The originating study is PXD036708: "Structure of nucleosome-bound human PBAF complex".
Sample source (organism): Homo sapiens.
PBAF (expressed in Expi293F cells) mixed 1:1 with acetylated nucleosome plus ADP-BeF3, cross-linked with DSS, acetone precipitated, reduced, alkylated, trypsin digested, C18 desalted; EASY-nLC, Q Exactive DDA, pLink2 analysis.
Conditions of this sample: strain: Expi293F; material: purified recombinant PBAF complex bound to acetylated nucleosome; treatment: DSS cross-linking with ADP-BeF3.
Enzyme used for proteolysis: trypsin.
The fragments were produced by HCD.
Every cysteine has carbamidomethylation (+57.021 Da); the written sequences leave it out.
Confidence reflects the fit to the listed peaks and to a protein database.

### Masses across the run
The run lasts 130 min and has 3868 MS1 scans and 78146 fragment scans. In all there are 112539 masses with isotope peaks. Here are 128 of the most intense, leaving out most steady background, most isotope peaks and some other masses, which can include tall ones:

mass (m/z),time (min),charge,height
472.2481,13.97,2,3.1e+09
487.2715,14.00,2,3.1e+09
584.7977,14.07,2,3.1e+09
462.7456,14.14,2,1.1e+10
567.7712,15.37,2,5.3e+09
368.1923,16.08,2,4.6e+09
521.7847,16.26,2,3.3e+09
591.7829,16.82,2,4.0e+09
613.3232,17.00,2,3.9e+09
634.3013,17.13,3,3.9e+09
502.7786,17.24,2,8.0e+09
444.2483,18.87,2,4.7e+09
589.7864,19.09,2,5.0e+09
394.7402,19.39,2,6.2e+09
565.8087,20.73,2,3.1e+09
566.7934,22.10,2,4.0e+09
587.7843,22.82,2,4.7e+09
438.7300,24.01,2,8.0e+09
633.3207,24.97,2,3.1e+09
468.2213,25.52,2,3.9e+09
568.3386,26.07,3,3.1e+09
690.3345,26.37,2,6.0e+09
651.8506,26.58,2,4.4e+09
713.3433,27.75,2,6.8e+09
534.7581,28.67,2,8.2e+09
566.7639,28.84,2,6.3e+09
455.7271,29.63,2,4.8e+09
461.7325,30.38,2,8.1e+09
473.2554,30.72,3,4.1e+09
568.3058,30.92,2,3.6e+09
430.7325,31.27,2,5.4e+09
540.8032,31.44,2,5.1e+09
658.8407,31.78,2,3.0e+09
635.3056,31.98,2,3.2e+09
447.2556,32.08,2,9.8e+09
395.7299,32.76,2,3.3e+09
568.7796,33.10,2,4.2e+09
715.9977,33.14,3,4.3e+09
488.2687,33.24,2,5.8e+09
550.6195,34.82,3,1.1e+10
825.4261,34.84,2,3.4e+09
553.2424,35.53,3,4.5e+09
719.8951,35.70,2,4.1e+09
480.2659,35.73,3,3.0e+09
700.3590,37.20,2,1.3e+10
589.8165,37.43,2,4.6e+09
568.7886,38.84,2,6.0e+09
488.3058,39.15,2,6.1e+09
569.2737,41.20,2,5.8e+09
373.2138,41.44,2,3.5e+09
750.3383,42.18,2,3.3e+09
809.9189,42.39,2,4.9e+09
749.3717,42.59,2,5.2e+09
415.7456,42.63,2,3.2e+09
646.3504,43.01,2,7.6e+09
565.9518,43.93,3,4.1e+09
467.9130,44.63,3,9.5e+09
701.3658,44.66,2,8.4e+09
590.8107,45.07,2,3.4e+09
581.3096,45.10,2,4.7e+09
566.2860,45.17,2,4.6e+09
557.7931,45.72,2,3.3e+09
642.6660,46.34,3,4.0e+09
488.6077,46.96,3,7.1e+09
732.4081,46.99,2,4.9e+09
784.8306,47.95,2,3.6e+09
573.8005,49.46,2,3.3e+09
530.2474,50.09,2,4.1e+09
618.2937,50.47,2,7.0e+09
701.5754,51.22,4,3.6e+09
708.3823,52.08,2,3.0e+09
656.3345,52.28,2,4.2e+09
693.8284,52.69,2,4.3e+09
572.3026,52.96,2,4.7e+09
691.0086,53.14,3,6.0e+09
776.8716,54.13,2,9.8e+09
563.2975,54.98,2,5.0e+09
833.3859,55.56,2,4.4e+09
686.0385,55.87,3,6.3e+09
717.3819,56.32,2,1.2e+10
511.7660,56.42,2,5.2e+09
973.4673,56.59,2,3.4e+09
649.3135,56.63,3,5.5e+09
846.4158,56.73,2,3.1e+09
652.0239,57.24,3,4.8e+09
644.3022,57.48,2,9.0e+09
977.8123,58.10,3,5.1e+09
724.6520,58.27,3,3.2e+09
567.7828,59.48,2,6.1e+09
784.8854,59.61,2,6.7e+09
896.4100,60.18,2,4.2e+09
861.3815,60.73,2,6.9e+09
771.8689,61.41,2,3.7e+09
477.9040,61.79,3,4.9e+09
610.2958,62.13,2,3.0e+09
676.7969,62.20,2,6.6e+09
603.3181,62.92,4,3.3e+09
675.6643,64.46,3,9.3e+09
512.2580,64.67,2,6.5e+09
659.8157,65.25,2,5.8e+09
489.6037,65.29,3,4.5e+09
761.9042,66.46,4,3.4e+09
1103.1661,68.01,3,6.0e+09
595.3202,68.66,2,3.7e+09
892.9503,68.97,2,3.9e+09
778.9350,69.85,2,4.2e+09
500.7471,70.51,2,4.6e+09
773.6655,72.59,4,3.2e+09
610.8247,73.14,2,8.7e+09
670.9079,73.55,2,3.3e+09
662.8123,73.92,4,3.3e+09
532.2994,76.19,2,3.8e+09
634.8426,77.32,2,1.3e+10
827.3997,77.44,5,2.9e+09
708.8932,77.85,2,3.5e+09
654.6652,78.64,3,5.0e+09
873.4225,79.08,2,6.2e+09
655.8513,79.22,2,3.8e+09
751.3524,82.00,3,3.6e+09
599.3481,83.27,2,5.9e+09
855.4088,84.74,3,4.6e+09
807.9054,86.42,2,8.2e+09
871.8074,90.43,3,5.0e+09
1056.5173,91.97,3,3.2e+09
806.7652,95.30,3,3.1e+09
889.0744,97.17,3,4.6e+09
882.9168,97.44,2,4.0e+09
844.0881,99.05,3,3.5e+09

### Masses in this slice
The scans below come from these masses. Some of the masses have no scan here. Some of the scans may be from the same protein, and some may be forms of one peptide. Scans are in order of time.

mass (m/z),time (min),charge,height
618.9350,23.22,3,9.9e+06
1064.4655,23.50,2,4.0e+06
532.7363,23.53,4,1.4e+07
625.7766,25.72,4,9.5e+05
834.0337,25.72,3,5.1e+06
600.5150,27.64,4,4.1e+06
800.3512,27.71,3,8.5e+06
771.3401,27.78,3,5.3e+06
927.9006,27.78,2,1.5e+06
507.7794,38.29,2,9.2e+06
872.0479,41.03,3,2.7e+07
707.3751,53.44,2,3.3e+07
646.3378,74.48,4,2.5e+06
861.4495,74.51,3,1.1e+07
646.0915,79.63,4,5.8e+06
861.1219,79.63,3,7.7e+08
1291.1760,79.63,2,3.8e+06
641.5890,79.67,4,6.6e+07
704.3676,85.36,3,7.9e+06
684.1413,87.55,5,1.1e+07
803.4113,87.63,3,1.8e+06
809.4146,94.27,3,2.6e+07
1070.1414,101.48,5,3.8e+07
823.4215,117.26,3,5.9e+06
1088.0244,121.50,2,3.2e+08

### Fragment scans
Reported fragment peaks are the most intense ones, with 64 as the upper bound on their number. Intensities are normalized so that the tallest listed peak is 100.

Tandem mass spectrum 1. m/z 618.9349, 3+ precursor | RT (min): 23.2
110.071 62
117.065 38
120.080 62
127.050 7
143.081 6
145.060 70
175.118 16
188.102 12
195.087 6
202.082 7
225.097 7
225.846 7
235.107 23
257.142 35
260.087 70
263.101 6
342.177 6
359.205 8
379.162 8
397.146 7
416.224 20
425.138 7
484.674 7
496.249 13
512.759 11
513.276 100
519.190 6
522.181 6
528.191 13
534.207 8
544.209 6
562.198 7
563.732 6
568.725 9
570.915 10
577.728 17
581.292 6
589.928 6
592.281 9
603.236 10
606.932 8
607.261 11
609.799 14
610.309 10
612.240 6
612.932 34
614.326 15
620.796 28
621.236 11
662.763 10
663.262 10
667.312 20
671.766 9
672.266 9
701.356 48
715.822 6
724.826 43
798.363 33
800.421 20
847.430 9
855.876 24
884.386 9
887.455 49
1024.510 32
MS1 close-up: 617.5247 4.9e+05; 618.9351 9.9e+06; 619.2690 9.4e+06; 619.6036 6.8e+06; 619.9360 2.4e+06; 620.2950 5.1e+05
Assigned peaks: [(513.276, "y5"), (145.060, "b2"), (260.087, "b3"), (120.080, "imm(F)"), (110.071, "imm(H)"), (887.455, "y9"), (701.356, "y7"), (724.826, "y14++"), (117.065, "a2"), (257.142, "y5++"), (612.932, "p-H2O+++"), (798.363, "y15++"), (1024.510, "y10"), (855.876, "y16++"), (235.107, "DF-CO internal"), (800.421, "y8"), (667.312, "y13++"), (416.224, "y4"), (577.728, "b11++"), (175.118, "y1"), (614.326, "y6"), (609.799, "y12++"), (496.249, "y5-NH3"), (528.191, "b10++"), (621.236, "b12++"), (512.759, "y10++"), (663.262, "b13-H2O++ isotope"), (662.763, "b13-H2O++"), (570.915, "y16+++"), (568.725, "b11-H2O++"), (884.386, "y17++"), (672.266, "b13++ isotope"), (671.766, "b13++"), (359.205, "y3"), (225.097, "HS internal"), (484.674, "b9++"), (425.138, "DDGH internal"), (127.050, "b2-H2O"), (581.292, "y11++"), (589.928, "y17+++"), (522.181, "b5"), (263.101, "DF internal"), (342.177, "y3-NH3"), (195.087, "GH internal"), (715.822, "y14-H2O++"), (519.190, "b10-H2O++"), (612.240, "b12-H2O++")]
Likeliest peptide: SGDFDDGHHSVSTPGPSR, very high, 99%
Source protein: Protein polybromo-1 (PBRM1, Q86U86)

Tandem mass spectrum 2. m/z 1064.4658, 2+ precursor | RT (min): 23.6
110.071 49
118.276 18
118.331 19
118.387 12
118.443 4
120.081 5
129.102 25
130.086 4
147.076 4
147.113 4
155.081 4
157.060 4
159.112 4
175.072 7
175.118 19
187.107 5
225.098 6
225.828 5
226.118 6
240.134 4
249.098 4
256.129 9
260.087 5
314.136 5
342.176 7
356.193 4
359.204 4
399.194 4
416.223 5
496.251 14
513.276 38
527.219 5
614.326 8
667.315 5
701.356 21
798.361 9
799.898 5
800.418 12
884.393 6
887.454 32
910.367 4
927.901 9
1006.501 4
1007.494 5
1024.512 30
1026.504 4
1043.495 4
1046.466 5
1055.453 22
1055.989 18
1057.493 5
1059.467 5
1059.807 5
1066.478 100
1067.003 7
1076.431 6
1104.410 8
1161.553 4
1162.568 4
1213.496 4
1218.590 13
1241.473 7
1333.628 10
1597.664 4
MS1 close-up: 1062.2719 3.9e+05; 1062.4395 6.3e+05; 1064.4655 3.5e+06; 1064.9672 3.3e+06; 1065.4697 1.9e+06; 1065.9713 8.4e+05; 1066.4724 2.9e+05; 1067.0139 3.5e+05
Against scan 1, this peptide measures about 273.13 Da heavier. The peaks in common include that scan's y6, y7, y8, y9, y10, y13++, y15++ and y17++.
Assigned peaks: [(110.071, "imm(H)"), (513.276, "y5"), (887.454, "y9"), (1024.512, "y10"), (1055.453, "p-H2O++"), (701.356, "y7"), (175.118, "y1"), (496.251, "y5-NH3"), (1218.590, "y12"), (800.418, "y8"), (1333.628, "y13"), (798.361, "y15++"), (927.901, "y18++"), (256.129, "b3-H2O"), (614.326, "y6"), (1104.410, "b11"), (175.072, "b2"), (342.176, "y3-NH3"), (1241.473, "b12"), (1076.431, "a11"), (884.393, "y17++"), (225.098, "HS internal"), (120.081, "imm(F)"), (260.087, "SGD internal"), (667.315, "y13++"), (1007.494, "y10-NH3"), (416.223, "y4"), (187.107, "SV internal"), (399.194, "y4-NH3"), (159.112, "SV-CO internal"), (155.081, "PG internal"), (1597.664, "b16-H2O"), (1006.501, "y10-H2O"), (157.060, "b2-H2O"), (359.204, "y3"), (147.076, "a2")]
Likeliest peptide: SSVSGDFDDGHHSVSTPGPSR, very high, 99%
Source protein: Protein polybromo-1 (PBRM1, Q86U86)

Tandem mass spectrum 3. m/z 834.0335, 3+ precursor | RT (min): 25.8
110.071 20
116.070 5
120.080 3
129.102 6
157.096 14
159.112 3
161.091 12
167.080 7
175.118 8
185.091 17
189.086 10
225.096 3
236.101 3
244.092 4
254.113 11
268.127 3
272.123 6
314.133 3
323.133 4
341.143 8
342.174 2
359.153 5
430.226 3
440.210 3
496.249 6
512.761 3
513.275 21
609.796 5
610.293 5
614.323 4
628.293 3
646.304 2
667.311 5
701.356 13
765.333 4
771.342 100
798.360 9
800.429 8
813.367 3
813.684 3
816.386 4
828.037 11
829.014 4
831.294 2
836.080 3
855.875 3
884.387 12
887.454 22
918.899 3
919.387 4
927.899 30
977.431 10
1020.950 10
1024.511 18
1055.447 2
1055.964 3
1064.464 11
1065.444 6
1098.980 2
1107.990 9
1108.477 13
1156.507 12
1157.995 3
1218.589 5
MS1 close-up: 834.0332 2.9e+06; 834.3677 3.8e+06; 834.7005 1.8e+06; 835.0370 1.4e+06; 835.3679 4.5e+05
Against scan 2, this peptide measures about 372.16 Da heavier. The peaks in common include scan 2's y8, y9, y10, y12, y13++, y15++, y17++ and y18++.
Assigned peaks: [(771.342, "y23+++"), (927.899, "y18++"), (887.454, "y9"), (513.275, "y5"), (110.071, "imm(H)"), (1024.511, "y10"), (185.091, "SP internal"), (157.096, "SP-CO internal"), (701.356, "y7"), (161.091, "a2"), (884.387, "y17++"), (1156.507, "y23++"), (828.037, "p-H2O+++"), (1064.464, "y21++"), (254.113, "SPS-H2O internal"), (1020.950, "y20++"), (189.086, "b2"), (977.431, "y19++"), (1107.990, "y22++"), (798.360, "y15++"), (175.118, "y1"), (800.429, "y8"), (167.080, "SP-H2O internal"), (272.123, "SPS internal"), (496.249, "y5-NH3"), (667.311, "y13++"), (610.293, "y12++ isotope"), (609.796, "y12++"), (359.153, "SPSS internal"), (1218.589, "y12"), (614.323, "y6"), (919.387, "y18-NH3++"), (512.761, "y10++"), (120.080, "imm(F)"), (628.293, "b7-H2O"), (225.096, "HS internal"), (918.899, "y18-H2O++"), (268.127, "b3-H2O"), (855.875, "y16++"), (1098.980, "y22-H2O++"), (646.304, "b7"), (342.174, "y3-NH3")]
Likeliest peptide: TSPSSSVSGDFDDGHHSVSTPGPSR, very high, 99%
Source protein: Protein polybromo-1 (PBRM1, Q86U86)

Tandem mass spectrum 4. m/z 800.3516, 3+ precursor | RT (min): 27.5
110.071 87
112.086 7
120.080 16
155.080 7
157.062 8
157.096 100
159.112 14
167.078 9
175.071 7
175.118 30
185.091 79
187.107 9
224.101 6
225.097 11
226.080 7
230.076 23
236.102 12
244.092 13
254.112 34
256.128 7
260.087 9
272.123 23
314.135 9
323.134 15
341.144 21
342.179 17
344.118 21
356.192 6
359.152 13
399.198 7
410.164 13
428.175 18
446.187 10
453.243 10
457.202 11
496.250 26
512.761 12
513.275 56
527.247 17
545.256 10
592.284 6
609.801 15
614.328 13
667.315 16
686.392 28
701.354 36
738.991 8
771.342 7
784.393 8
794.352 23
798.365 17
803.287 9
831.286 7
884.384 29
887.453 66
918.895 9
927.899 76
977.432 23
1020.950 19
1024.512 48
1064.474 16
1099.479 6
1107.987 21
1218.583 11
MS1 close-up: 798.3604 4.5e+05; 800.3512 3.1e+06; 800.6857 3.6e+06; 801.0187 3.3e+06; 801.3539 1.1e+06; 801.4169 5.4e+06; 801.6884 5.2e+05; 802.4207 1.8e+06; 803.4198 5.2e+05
Against scan 3, this peptide measures about 101.05 Da lighter. The peaks in common include scan 3's y13++, y15++, y17++, y18++, y19++, y21++, y22++ and y23+++. Shifted by that mass: scan 3's b7 to 545.256 (b6 here).
Assigned peaks: [(157.096, "a2"), (110.071, "imm(H)"), (185.091, "b2"), (927.899, "y18++"), (887.453, "y9"), (513.275, "y5"), (1024.512, "y10"), (701.354, "y7"), (254.112, "b3-H2O"), (175.118, "y1"), (884.384, "y17++"), (496.250, "y5-NH3"), (272.123, "b3"), (794.352, "p-H2O+++"), (977.432, "y19++"), (341.144, "b4-H2O"), (1107.987, "y22++"), (428.175, "b5-H2O"), (798.365, "y15++"), (342.179, "y3-NH3"), (527.247, "b6-H2O"), (1064.474, "y21++"), (120.080, "imm(F)"), (667.315, "y13++"), (609.801, "y12++"), (159.112, "SV-CO internal"), (359.152, "b4"), (614.328, "y6"), (512.761, "y10++"), (225.097, "HS internal"), (1218.583, "y12"), (446.187, "b5"), (545.256, "b6"), (260.087, "SGD internal"), (918.895, "y18-H2O++"), (187.107, "SV internal"), (157.062, "SS-H2O internal"), (738.991, "y22+++"), (256.128, "TPG internal"), (399.198, "y4-NH3"), (771.342, "y23+++"), (112.086, "imm(R-NH3)"), (155.080, "PG internal"), (175.071, "SS internal"), (1099.479, "y22-NH3++")]
Likeliest peptide: SPSSSVSGDFDDGHHSVSTPGPSR, very high, 99%
Source protein: Protein polybromo-1 (PBRM1, Q86U86)

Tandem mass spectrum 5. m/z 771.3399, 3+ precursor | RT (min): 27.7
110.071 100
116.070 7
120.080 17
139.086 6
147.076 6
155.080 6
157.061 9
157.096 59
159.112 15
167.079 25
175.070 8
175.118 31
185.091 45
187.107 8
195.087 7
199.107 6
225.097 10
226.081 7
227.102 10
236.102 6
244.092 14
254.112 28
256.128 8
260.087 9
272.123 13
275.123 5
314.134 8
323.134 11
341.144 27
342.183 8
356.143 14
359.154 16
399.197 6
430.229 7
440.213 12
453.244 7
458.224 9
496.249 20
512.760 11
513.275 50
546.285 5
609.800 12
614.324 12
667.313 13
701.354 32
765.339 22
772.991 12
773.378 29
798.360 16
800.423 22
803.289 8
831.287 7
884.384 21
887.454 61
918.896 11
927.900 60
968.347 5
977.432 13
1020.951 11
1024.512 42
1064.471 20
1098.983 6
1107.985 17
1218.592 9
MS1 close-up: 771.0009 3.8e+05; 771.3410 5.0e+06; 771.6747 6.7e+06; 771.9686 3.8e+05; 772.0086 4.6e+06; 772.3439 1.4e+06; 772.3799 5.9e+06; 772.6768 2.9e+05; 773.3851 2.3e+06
Compared with scan 4, this peptide measures about 87.04 Da lighter. Recurring here: that scan's y12, y12++, y13++, y15++, y17++, y18++, y21++ and y22++. Moved by the same mass: that scan's b3 to 185.091 (b2 here), b4 to 272.123 (b3 here), b5 to 359.154 (b4 here), b6 to 458.224 (b5 here).
Assigned peaks: [(110.071, "imm(H)"), (887.454, "y9"), (927.900, "y18++"), (157.096, "a2"), (513.275, "y5"), (185.091, "b2"), (1024.512, "y10"), (701.354, "y7"), (175.118, "y1"), (254.112, "b3-H2O"), (341.144, "b4-H2O"), (167.079, "b2-H2O"), (800.423, "y8"), (765.339, "p-H2O+++"), (884.384, "y17++"), (1064.471, "y21++"), (496.249, "y5-NH3"), (1107.985, "y22++"), (120.080, "imm(F)"), (359.154, "b4"), (798.360, "y15++"), (159.112, "SV-CO internal"), (272.123, "b3"), (667.313, "y13++"), (609.800, "y12++"), (614.324, "y6"), (440.213, "b5-H2O"), (512.760, "y10++"), (1020.951, "y20++"), (918.896, "y18-H2O++"), (225.097, "HS internal"), (157.061, "SS-H2O internal"), (458.224, "b5"), (260.087, "SGD internal"), (1218.592, "y12"), (187.107, "SV internal"), (256.128, "TPG internal"), (175.070, "SS internal"), (430.229, "a5"), (195.087, "GH internal"), (155.080, "PG internal"), (399.197, "y4-NH3"), (147.076, "SS-CO internal"), (1098.983, "y22-H2O++"), (199.107, "TP internal"), (275.123, "HH internal")]
Likeliest peptide: PSSSVSGDFDDGHHSVSTPGPSR, very high, 99%
Source protein: Protein polybromo-1 (PBRM1, Q86U86)

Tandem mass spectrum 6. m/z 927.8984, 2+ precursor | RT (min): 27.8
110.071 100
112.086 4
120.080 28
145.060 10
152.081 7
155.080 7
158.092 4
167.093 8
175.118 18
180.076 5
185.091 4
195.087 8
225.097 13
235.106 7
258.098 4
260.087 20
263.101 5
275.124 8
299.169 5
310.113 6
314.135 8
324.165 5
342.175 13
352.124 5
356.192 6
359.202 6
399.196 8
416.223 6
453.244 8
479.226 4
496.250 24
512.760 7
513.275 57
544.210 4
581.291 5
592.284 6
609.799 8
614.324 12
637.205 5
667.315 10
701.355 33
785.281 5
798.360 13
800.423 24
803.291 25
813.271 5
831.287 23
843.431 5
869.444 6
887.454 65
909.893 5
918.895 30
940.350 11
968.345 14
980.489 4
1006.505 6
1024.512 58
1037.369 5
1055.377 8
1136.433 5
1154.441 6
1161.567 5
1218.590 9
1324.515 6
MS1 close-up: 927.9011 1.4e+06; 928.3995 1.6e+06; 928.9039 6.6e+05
The same neutral mass as scan 1, in a different charge state, but 5 min later. The peaks in common include that scan's y8, y9, y10, y10++, y11++, y12++, y13++ and y15++.
Assigned peaks: [(110.071, "imm(H)"), (887.454, "y9"), (1024.512, "y10"), (513.275, "y5"), (701.355, "y7"), (918.895, "p-H2O++"), (120.080, "imm(F)"), (803.291, "a8"), (496.250, "y5-NH3"), (800.423, "y8"), (831.287, "b8"), (260.087, "b3"), (175.118, "y1"), (968.345, "b9"), (342.175, "y3-NH3"), (225.097, "HS internal"), (798.360, "y15++"), (614.324, "y6"), (940.350, "a9"), (667.315, "y13++"), (145.060, "b2"), (1218.590, "y12"), (609.799, "y12++"), (399.196, "y4-NH3"), (195.087, "GH internal"), (167.093, "GH-CO internal"), (1055.377, "b10"), (275.124, "HH internal"), (155.080, "PG internal"), (235.106, "DF-CO internal"), (512.760, "y10++"), (1154.441, "b11"), (416.223, "y4"), (1324.515, "b13-H2O"), (359.202, "y3"), (1006.505, "y10-H2O"), (310.113, "DGH internal"), (869.444, "y9-H2O"), (813.271, "b8-H2O"), (263.101, "DF internal"), (581.291, "y11++"), (324.165, "HSV internal"), (1161.567, "y11"), (1136.433, "b11-H2O"), (1037.369, "b10-H2O"), (637.205, "b6"), (112.086, "imm(R-NH3)"), (158.092, "y1-NH3"), (185.091, "PS internal")]
Likeliest peptide: SGDFDDGHHSVSTPGPSR, very high, 99%
Source protein: Protein polybromo-1 (PBRM1, Q86U86)

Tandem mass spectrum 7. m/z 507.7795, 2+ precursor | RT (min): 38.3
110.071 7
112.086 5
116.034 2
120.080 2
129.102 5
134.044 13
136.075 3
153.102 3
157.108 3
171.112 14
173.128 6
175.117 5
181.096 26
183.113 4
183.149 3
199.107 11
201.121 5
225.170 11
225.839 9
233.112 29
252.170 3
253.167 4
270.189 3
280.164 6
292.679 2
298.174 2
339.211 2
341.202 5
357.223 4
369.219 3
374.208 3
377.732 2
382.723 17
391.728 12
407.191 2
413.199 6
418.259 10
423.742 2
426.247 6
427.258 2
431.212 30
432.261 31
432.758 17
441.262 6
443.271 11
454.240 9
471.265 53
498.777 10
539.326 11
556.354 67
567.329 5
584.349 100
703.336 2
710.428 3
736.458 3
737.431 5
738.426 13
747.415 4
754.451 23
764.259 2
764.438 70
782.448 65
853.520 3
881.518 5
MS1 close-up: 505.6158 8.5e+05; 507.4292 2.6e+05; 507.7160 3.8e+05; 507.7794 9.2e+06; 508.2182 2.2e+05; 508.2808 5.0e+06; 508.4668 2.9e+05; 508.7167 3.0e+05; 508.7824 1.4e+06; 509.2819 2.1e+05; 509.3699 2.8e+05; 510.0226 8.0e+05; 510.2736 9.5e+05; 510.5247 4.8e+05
Assigned peaks: [(584.349, "b5"), (764.438, "b7-H2O"), (556.354, "a5"), (782.448, "b7"), (471.265, "b4"), (432.261, "b8-H2O++"), (431.212, "y4"), (233.112, "y2"), (181.096, "PT-H2O internal"), (754.451, "a7"), (382.723, "b7-H2O++"), (171.112, "PT-CO internal"), (134.044, "y1"), (391.728, "b7++"), (199.107, "PT internal"), (443.271, "a4"), (498.777, "p-H2O++"), (454.240, "b4-NH3"), (280.164, "PTV-H2O internal"), (173.128, "LS-CO internal"), (441.262, "b8++"), (413.199, "y4-H2O"), (341.202, "b6++"), (201.121, "LS internal"), (112.086, "imm(R-NH3)"), (881.518, "b8"), (253.167, "b2-NH3"), (183.113, "LS-H2O internal"), (357.223, "b3"), (853.520, "a8"), (270.189, "b2"), (298.174, "PTV internal"), (339.211, "b3-H2O"), (116.034, "y1-H2O"), (292.679, "b5++")]
Likeliest peptide: RLSNLPTVD, very high, 99%
Source protein: Protein polybromo-1 (PBRM1, Q86U86)

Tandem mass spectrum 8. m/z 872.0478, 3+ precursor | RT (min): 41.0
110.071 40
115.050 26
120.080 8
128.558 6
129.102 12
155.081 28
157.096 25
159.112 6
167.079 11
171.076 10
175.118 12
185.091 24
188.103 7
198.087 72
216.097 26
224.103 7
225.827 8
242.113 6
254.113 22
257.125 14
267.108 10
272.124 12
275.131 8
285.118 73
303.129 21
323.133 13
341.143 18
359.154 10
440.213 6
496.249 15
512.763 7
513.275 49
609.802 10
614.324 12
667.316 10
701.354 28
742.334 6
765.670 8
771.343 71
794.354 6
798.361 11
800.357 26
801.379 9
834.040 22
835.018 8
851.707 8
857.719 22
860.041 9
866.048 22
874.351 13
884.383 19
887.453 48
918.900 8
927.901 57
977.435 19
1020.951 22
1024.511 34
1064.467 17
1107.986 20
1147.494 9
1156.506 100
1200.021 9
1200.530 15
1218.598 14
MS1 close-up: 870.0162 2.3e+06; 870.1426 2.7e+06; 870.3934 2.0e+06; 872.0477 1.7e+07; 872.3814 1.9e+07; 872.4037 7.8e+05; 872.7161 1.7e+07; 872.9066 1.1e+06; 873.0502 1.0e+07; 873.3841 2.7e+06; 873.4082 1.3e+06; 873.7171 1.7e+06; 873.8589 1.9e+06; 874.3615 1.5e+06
Relative to scan 3, the neutral mass is about 114.04 Da heavier. Shared peaks include scan 3's y17++, y18++, y19++, y20++, y21++, y22++, y23++ and y23+++. Shifted by that mass: scan 3's b2 to 303.129 (b3 here).
Assigned peaks: [(1156.506, "y23++"), (285.118, "b3-H2O"), (198.087, "b2-H2O"), (771.343, "y23+++"), (927.901, "y18++"), (513.275, "y5"), (887.453, "y9"), (110.071, "imm(H)"), (1024.511, "y10"), (701.354, "y7"), (155.081, "PG internal"), (115.050, "b1"), (216.097, "b2"), (800.357, "y24+++"), (157.096, "SP-CO internal"), (185.091, "SP internal"), (1020.951, "y20++"), (866.048, "p-H2O+++"), (834.040, "y25+++"), (254.113, "SPS-H2O internal"), (303.129, "b3"), (1107.986, "y22++"), (884.383, "y17++"), (977.435, "y19++"), (1064.467, "y21++"), (1200.530, "y24++ isotope"), (496.249, "y5-NH3"), (1218.598, "y12"), (614.324, "y6"), (175.118, "y1"), (272.124, "SPS internal"), (167.079, "SP-H2O internal"), (798.361, "y15++"), (359.154, "SPSS internal"), (609.802, "y12++"), (667.316, "y13++"), (1200.021, "y24++"), (1147.494, "y23-H2O++"), (120.080, "imm(F)"), (275.131, "a3"), (918.900, "y18-H2O++"), (188.103, "a2"), (224.103, "GPS-H2O internal"), (512.763, "y10++"), (742.334, "b8-H2O"), (242.113, "GPS internal")]
Likeliest peptide: [Carbamyl]-ATSPSSSVSGDFDDGHHSVSTPGPSR, high, 90%
Source protein: Protein polybromo-1 (PBRM1, Q86U86)

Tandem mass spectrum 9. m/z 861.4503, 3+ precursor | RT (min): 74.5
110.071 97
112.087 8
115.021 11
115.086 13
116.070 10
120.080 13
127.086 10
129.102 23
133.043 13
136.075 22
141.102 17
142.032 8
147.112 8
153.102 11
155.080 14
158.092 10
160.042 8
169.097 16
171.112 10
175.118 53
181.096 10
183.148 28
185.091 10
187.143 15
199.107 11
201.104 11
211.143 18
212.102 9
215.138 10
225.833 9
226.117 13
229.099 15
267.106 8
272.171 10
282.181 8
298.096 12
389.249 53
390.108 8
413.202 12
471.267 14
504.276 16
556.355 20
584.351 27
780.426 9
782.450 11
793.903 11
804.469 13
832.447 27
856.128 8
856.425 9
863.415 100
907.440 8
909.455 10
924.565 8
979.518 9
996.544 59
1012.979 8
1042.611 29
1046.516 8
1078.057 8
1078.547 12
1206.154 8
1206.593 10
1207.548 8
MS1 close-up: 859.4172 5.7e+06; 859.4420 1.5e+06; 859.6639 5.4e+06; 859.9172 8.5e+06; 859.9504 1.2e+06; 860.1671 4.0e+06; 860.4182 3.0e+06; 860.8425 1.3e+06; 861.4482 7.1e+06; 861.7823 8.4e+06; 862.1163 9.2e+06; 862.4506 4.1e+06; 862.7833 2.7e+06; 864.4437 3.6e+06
Relative to scan 7, this peptide measures about 1567.78 Da heavier. Shared peaks include that scan's b4, b5 and b7.
Assigned peaks: [(110.071, "imm(H)"), (996.544, "b9"), (389.249, "y3"), (175.118, "y1"), (584.351, "b5"), (136.075, "imm(Y)"), (556.355, "a5"), (504.276, "y4"), (471.267, "b4"), (133.043, "imm(C(cam))"), (413.202, "PTVD internal"), (782.450, "b7"), (793.903, "y13++"), (158.092, "y1-NH3"), (127.086, "b2-NH3++"), (780.426, "y6"), (979.518, "b9-NH3"), (282.181, "PIA internal"), (112.087, "imm(R-NH3)"), (1046.516, "y8")]
Likeliest peptide: RLSNLPTVDPIAVCHELYN[Deamidated]TIR, high, 90%
Source protein: Protein polybromo-1 (PBRM1, Q86U86)

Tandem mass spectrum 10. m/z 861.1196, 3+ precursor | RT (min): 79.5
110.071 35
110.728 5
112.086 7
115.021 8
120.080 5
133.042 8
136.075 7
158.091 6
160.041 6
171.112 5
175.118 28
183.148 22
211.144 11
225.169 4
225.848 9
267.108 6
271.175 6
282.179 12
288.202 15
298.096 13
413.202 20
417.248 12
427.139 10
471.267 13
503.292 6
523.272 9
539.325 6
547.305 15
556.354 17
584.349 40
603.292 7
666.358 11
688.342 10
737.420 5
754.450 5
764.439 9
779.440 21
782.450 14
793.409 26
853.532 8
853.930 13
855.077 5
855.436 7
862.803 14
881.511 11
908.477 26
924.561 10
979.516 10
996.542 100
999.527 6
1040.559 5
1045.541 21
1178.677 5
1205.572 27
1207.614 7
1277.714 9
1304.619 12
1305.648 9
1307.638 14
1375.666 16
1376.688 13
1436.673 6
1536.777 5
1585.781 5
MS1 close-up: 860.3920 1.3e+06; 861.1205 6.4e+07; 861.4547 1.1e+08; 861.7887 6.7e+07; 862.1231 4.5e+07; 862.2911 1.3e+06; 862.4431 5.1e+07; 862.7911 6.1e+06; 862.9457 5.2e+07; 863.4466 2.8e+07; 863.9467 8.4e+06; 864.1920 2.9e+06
Compared with scan 9, the neutral mass is about 0.99 Da lighter. Shared peaks include scan 9's b4, b5, b7, b9 and y1. Shifted by that mass, divided by the ion's charge: that scan's y4 to 503.292, y6 to 779.440, y8 to 1045.541, y13++ to 793.409.
Assigned peaks: [(996.542, "b9"), (584.349, "b5"), (110.071, "imm(H)"), (175.118, "y1"), (1205.572, "y9"), (793.409, "y13++"), (908.477, "y7"), (183.148, "LP-CO internal"), (1045.541, "y8"), (779.440, "y6"), (413.202, "PTVD internal"), (556.354, "a5"), (1375.666, "y11"), (547.305, "b10++"), (288.202, "y2"), (782.450, "b7"), (298.096, "CH internal"), (471.267, "b4"), (282.179, "PIA internal"), (881.511, "b8"), (211.144, "LP internal"), (666.358, "y5"), (427.139, "CHE internal"), (979.516, "b9-NH3"), (688.342, "y11++"), (1277.714, "b12"), (523.272, "y8++"), (764.439, "b7-H2O"), (133.042, "imm(C(cam))"), (603.292, "y9++"), (855.436, "p-NH3+++"), (112.086, "imm(R-NH3)"), (136.075, "imm(Y)"), (267.108, "HE internal"), (271.175, "y2-NH3"), (503.292, "y4"), (158.091, "y1-NH3"), (754.450, "a7"), (171.112, "AV internal")]
Likeliest peptide: RLSNLPTVDPIAVCHELYNTIR, very high, 99%
Source protein: Protein polybromo-1 (PBRM1, Q86U86)

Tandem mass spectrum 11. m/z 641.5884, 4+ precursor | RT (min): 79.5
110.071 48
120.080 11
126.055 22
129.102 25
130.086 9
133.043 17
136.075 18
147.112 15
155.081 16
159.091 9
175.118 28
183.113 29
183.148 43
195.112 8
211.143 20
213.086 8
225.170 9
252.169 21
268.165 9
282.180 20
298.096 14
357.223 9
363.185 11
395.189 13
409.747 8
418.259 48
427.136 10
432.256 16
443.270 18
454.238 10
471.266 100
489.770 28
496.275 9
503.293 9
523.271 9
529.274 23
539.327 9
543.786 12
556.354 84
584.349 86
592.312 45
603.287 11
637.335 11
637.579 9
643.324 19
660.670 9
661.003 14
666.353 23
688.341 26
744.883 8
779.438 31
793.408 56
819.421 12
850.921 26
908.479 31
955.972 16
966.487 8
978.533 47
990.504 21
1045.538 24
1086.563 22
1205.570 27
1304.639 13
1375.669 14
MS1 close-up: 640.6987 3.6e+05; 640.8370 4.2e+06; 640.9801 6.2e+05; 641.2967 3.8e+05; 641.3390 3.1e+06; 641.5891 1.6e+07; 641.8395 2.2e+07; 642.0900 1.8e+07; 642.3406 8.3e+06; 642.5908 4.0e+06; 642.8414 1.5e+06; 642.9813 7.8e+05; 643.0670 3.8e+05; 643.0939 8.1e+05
Relative to scan 10, this peptide measures about 18.01 Da lighter. The peaks in common include that scan's y7, y8, y8++, y9, y9++, y11, y11++ and y13++. Moved by the same mass: scan 10's b9 to 978.533.
Assigned peaks: [(471.266, "b4"), (584.349, "b5"), (556.354, "a5"), (793.408, "y13++"), (110.071, "imm(H)"), (978.533, "b9"), (183.148, "LP-CO internal"), (779.438, "y6"), (908.479, "y7"), (183.113, "T[Dehydrated]V internal"), (489.770, "b9++"), (175.118, "y1"), (1205.570, "y9"), (850.921, "y14++"), (688.341, "y11++"), (1045.538, "y8"), (666.353, "y5"), (529.274, "y13+++"), (990.504, "y17++"), (211.143, "LP internal"), (282.180, "PIA internal"), (136.075, "imm(Y)"), (443.270, "a4"), (133.043, "imm(C(cam))"), (432.256, "b8++"), (661.003, "y17+++ isotope"), (1375.669, "y11"), (298.096, "CH internal"), (395.189, "PT[Dehydrated]VD internal"), (1304.639, "y10"), (637.335, "p-NH3++++"), (603.287, "y9++"), (454.238, "b4-NH3"), (427.136, "CHE internal"), (503.293, "y4"), (357.223, "b3"), (523.271, "y8++"), (660.670, "y17+++"), (744.883, "y12++"), (213.086, "DP internal")]
Likeliest peptide: RLSNLPT[Dehydrated]VDPIAVCHELYNTIR, high, 85%
Source protein: Protein polybromo-1 (PBRM1, Q86U86)

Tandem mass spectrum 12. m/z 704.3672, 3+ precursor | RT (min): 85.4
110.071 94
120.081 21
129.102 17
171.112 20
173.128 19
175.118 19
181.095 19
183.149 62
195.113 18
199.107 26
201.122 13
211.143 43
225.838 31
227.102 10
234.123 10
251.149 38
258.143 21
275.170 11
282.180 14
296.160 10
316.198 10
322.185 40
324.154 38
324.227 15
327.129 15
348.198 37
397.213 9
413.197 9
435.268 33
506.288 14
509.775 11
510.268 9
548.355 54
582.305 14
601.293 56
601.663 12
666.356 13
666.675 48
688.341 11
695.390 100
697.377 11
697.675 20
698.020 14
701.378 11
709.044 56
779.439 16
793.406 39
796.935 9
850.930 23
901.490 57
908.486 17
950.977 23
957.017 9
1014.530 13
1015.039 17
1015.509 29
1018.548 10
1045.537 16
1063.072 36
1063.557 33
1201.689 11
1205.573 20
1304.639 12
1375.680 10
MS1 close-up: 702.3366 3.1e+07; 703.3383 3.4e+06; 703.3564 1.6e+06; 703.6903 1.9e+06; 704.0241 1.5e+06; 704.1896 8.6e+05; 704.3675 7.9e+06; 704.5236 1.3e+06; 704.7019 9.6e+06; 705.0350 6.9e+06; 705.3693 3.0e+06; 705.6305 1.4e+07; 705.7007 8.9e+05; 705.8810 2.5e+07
Relative to scan 10, this peptide measures about 470.26 Da lighter. The peaks in common include that scan's y5, y6, y7, y8, y9, y11, y11++ and y13++.
Assigned peaks: [(110.071, "imm(H)"), (183.149, "a2"), (666.675, "y17+++"), (211.143, "b2"), (793.406, "y13++"), (850.930, "y14++"), (950.977, "y16++"), (1205.573, "y9"), (175.118, "y1"), (908.486, "y7"), (779.439, "y6"), (1045.537, "y8"), (282.180, "PIA internal"), (666.356, "y5"), (1304.639, "y10"), (688.341, "y11++"), (1375.680, "y11")]
Likeliest peptide: LPTVDPIAVCHELYNTIR, very high, 99%
Source protein: Protein polybromo-1 (PBRM1, Q86U86)

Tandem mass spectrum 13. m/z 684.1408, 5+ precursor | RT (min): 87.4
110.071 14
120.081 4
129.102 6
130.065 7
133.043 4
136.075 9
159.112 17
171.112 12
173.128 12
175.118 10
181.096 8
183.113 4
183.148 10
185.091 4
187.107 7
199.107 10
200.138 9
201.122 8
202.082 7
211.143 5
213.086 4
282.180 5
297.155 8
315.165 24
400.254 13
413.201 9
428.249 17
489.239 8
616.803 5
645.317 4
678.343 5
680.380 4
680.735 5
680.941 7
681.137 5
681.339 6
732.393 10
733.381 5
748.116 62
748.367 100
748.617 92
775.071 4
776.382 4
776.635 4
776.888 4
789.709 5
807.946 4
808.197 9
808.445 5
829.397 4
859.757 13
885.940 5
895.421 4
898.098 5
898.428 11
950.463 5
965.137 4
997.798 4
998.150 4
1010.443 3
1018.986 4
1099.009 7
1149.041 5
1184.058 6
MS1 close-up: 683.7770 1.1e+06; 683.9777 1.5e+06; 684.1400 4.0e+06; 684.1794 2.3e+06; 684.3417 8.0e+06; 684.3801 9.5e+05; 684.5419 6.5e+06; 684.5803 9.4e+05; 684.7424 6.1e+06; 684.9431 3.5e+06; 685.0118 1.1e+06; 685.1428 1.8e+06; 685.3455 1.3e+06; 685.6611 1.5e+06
Assigned peaks: [(315.165, "b3"), (428.249, "b4"), (110.071, "imm(H)"), (400.254, "a4"), (859.757, "y21+++"), (173.128, "a2"), (898.428, "y22+++ isotope"), (175.118, "y1"), (136.075, "imm(Y)"), (413.201, "PTVD internal"), (201.122, "b2"), (489.239, "y4"), (297.155, "b3-H2O"), (680.941, "p-NH3^5 isotope"), (1099.009, "y17++"), (1184.058, "y19++"), (681.339, "p-NH3^5 3rd isotope"), (898.098, "y22+++"), (680.735, "p-NH3^5"), (681.137, "p-NH3^5 2nd isotope"), (282.180, "PIA internal"), (789.709, "y19+++"), (885.940, "y14++"), (950.463, "y15++"), (1018.986, "y16++"), (183.113, "b2-H2O"), (895.421, "y7"), (829.397, "y13++"), (133.043, "imm(C(cam))"), (1010.443, "y8")]
Likeliest peptide: LSNLPTVDPIAVCHELYNTIRDYKDEQGR, very high, 99%
Source protein: Protein polybromo-1 (PBRM1, Q86U86)

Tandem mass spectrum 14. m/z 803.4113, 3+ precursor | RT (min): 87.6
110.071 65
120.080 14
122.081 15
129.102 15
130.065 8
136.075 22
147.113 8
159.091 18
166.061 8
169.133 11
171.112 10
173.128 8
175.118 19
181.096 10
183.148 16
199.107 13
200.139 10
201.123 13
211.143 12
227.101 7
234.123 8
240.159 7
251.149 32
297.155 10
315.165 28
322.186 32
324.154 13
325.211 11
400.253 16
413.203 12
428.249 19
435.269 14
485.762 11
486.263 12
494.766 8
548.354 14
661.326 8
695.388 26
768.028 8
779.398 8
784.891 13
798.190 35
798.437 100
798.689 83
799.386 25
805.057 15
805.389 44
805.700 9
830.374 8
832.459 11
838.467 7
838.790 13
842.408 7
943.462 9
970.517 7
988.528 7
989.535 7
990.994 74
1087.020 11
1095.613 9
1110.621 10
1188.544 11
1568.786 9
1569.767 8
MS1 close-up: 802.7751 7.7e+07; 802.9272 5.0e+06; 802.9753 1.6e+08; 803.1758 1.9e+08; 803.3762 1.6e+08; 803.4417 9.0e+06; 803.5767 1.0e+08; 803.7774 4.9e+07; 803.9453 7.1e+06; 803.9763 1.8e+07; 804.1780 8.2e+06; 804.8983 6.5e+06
Assigned peaks: [(990.994, "y17++"), (110.071, "imm(H)"), (315.165, "b3"), (136.075, "imm(Y)"), (428.249, "b4"), (175.118, "y1"), (400.253, "a4"), (784.891, "y13++"), (201.123, "b2"), (486.263, "y4"), (413.203, "PTVD internal"), (1188.544, "y9"), (297.155, "b3-H2O"), (1568.786, "y13"), (173.128, "a2"), (842.408, "y14++")]
Likeliest peptide: LSNLPTVDPIAVCHELYN[Ammonia-loss]TIR, low, 40%
Source protein: Protein polybromo-1 (PBRM1, Q86U86), if the peptide is right

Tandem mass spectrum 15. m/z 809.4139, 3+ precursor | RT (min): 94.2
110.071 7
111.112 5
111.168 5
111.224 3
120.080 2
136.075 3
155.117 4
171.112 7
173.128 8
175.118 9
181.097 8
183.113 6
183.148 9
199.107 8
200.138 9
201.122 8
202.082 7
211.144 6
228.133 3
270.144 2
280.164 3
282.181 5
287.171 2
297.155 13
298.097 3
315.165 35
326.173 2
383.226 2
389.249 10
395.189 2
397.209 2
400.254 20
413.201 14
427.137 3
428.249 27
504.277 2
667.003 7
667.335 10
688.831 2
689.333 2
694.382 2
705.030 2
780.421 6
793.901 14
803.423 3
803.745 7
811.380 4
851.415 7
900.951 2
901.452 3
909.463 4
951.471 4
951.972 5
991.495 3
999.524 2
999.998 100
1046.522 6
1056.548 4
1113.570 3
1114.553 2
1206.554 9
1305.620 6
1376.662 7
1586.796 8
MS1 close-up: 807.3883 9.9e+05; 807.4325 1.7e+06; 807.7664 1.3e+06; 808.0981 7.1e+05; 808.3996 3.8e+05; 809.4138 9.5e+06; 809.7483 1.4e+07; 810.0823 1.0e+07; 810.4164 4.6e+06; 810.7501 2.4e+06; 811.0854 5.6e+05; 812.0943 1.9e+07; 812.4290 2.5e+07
Relative to scan 9, this peptide measures about 156.11 Da lighter. Recurring here: that scan's y1, y3, y4, y6, y8 and y13++. Shifted by that mass: that scan's b4 to 315.165 (b3 here), b5 to 428.249 (b4 here).
Assigned peaks: [(999.998, "y17++"), (315.165, "b3"), (428.249, "b4"), (400.254, "a4"), (793.901, "y13++"), (413.201, "PTVD internal"), (297.155, "b3-H2O"), (389.249, "y3"), (667.335, "y5"), (1206.554, "y9"), (200.138, "NL-CO internal"), (175.118, "y1"), (183.148, "LP-CO internal"), (1586.796, "y13"), (199.107, "PT internal"), (181.097, "PT-H2O internal"), (173.128, "a2"), (201.122, "b2"), (1376.662, "y11"), (171.112, "AV internal"), (803.745, "p-NH3+++"), (851.415, "y14++"), (110.071, "imm(H)"), (202.082, "SN internal"), (1305.620, "y10"), (780.421, "y6"), (211.144, "LP internal"), (183.113, "b2-H2O"), (1046.522, "y8"), (951.972, "y16++ isotope"), (282.181, "PIA internal"), (909.463, "y7"), (951.471, "y16++"), (1056.548, "y18++"), (427.137, "CHE internal"), (901.452, "y15++ isotope"), (298.097, "CH internal"), (228.133, "NL internal"), (136.075, "imm(Y)"), (1113.570, "y19++"), (689.333, "y11++ isotope"), (397.209, "DPIA internal"), (900.951, "y15++"), (688.831, "y11++"), (326.173, "DPI internal"), (504.277, "y4"), (287.171, "a3")]
Likeliest peptide: LSNLPTVDPIAVCHELYN[Deamidated]TIR, very high, 99%
Source protein: Protein polybromo-1 (PBRM1, Q86U86)

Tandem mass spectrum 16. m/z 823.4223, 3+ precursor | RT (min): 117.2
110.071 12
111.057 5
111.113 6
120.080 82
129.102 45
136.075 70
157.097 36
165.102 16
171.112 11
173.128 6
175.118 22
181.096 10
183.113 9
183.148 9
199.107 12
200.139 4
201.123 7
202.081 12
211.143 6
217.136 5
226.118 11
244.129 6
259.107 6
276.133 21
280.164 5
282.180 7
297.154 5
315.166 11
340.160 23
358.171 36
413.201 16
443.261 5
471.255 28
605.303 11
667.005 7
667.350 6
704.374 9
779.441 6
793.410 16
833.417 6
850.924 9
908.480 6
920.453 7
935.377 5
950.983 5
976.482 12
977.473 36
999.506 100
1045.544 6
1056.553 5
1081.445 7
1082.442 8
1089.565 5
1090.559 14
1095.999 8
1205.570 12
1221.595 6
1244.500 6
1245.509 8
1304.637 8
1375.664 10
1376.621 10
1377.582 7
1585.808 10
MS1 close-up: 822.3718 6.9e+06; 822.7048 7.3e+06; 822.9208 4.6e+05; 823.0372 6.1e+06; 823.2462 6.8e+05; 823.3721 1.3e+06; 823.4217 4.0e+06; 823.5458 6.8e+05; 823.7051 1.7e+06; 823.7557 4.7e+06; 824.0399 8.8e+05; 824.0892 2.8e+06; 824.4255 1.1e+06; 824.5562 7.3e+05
Relative to scan 10, this peptide measures about 113.09 Da lighter. Shared peaks include that scan's y1, y6, y7, y8, y9, y11 and y13++. Moved by the same mass: that scan's b4 to 358.171 (b3 here), b5 to 471.255 (b4 here).
Assigned peaks: [(999.506, "y17++"), (136.075, "imm(Y)"), (129.102, "a1"), (157.097, "b1"), (358.171, "b3"), (471.255, "b4"), (340.160, "b3-H2O"), (175.118, "y1"), (413.201, "PTVD internal"), (793.410, "y13++"), (202.081, "SN internal"), (1205.570, "y9"), (199.107, "PT internal"), (110.071, "imm(H)"), (226.118, "b2-H2O"), (171.112, "AV internal"), (315.166, "SNL internal"), (1375.664, "y11"), (181.096, "PT-H2O internal"), (1585.808, "y13"), (183.148, "LP-CO internal"), (183.113, "TV-H2O internal"), (850.924, "y14++"), (1304.637, "y10"), (201.123, "TV internal"), (282.180, "PIA internal"), (779.441, "y6"), (908.480, "y7"), (211.143, "LP internal"), (1045.544, "y8"), (173.128, "TV-CO internal"), (244.129, "b2"), (443.261, "a4"), (950.983, "y16++"), (297.154, "SNL-H2O internal")]
Likeliest peptide: [Carbamyl]-LSNLPTVDPIAVCHELYNTIR, high, 90%
Source protein: Protein polybromo-1 (PBRM1, Q86U86)

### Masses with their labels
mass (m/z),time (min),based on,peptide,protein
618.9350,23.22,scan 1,SGDFDDGHHSVSTPGPSR,PBRM1
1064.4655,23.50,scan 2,SSVSGDFDDGHHSVSTPGPSR,PBRM1
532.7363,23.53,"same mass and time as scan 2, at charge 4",SSVSGDFDDGHHSVSTPGPSR,PBRM1
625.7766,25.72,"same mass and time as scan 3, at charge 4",TSPSSSVSGDFDDGHHSVSTPGPSR,PBRM1
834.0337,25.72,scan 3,TSPSSSVSGDFDDGHHSVSTPGPSR,PBRM1
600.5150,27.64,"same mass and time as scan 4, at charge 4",SPSSSVSGDFDDGHHSVSTPGPSR,PBRM1
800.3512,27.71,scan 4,SPSSSVSGDFDDGHHSVSTPGPSR,PBRM1
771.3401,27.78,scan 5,PSSSVSGDFDDGHHSVSTPGPSR,PBRM1
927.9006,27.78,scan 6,SGDFDDGHHSVSTPGPSR,PBRM1
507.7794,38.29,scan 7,RLSNLPTVD,PBRM1
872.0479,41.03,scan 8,[Carbamyl]-ATSPSSSVSGDFDDGHHSVSTPGPSR,PBRM1
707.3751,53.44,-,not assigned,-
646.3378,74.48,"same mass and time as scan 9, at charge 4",RLSNLPTVDPIAVCHELYN[Deamidated]TIR,PBRM1
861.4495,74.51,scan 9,RLSNLPTVDPIAVCHELYN[Deamidated]TIR,PBRM1
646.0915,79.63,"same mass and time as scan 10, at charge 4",RLSNLPTVDPIAVCHELYNTIR,PBRM1
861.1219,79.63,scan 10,RLSNLPTVDPIAVCHELYNTIR,PBRM1
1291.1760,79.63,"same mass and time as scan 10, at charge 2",RLSNLPTVDPIAVCHELYNTIR,PBRM1
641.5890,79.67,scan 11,RLSNLPT[Dehydrated]VDPIAVCHELYNTIR,PBRM1
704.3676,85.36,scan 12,LPTVDPIAVCHELYNTIR,PBRM1
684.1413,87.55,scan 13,LSNLPTVDPIAVCHELYNTIRDYKDEQGR,PBRM1
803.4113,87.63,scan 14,LSNLPTVDPIAVCHELYN[Ammonia-loss]TIR (only a guess),"PBRM1, if the peptide is right"
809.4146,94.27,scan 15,LSNLPTVDPIAVCHELYN[Deamidated]TIR,PBRM1
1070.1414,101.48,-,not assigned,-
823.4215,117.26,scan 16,[Carbamyl]-LSNLPTVDPIAVCHELYNTIR,PBRM1
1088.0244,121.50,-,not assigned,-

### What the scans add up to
- Scans 1, 2, 3, 4, 5, 6, 7, 8, 9, 10, 11, 12, 13, 15 and 16: 11 peptides of Protein polybromo-1 (PBRM1, Q86U86). These scans cover residues 8-33 and 37-66 of its 1689 residues. Scan 14 may belong here too.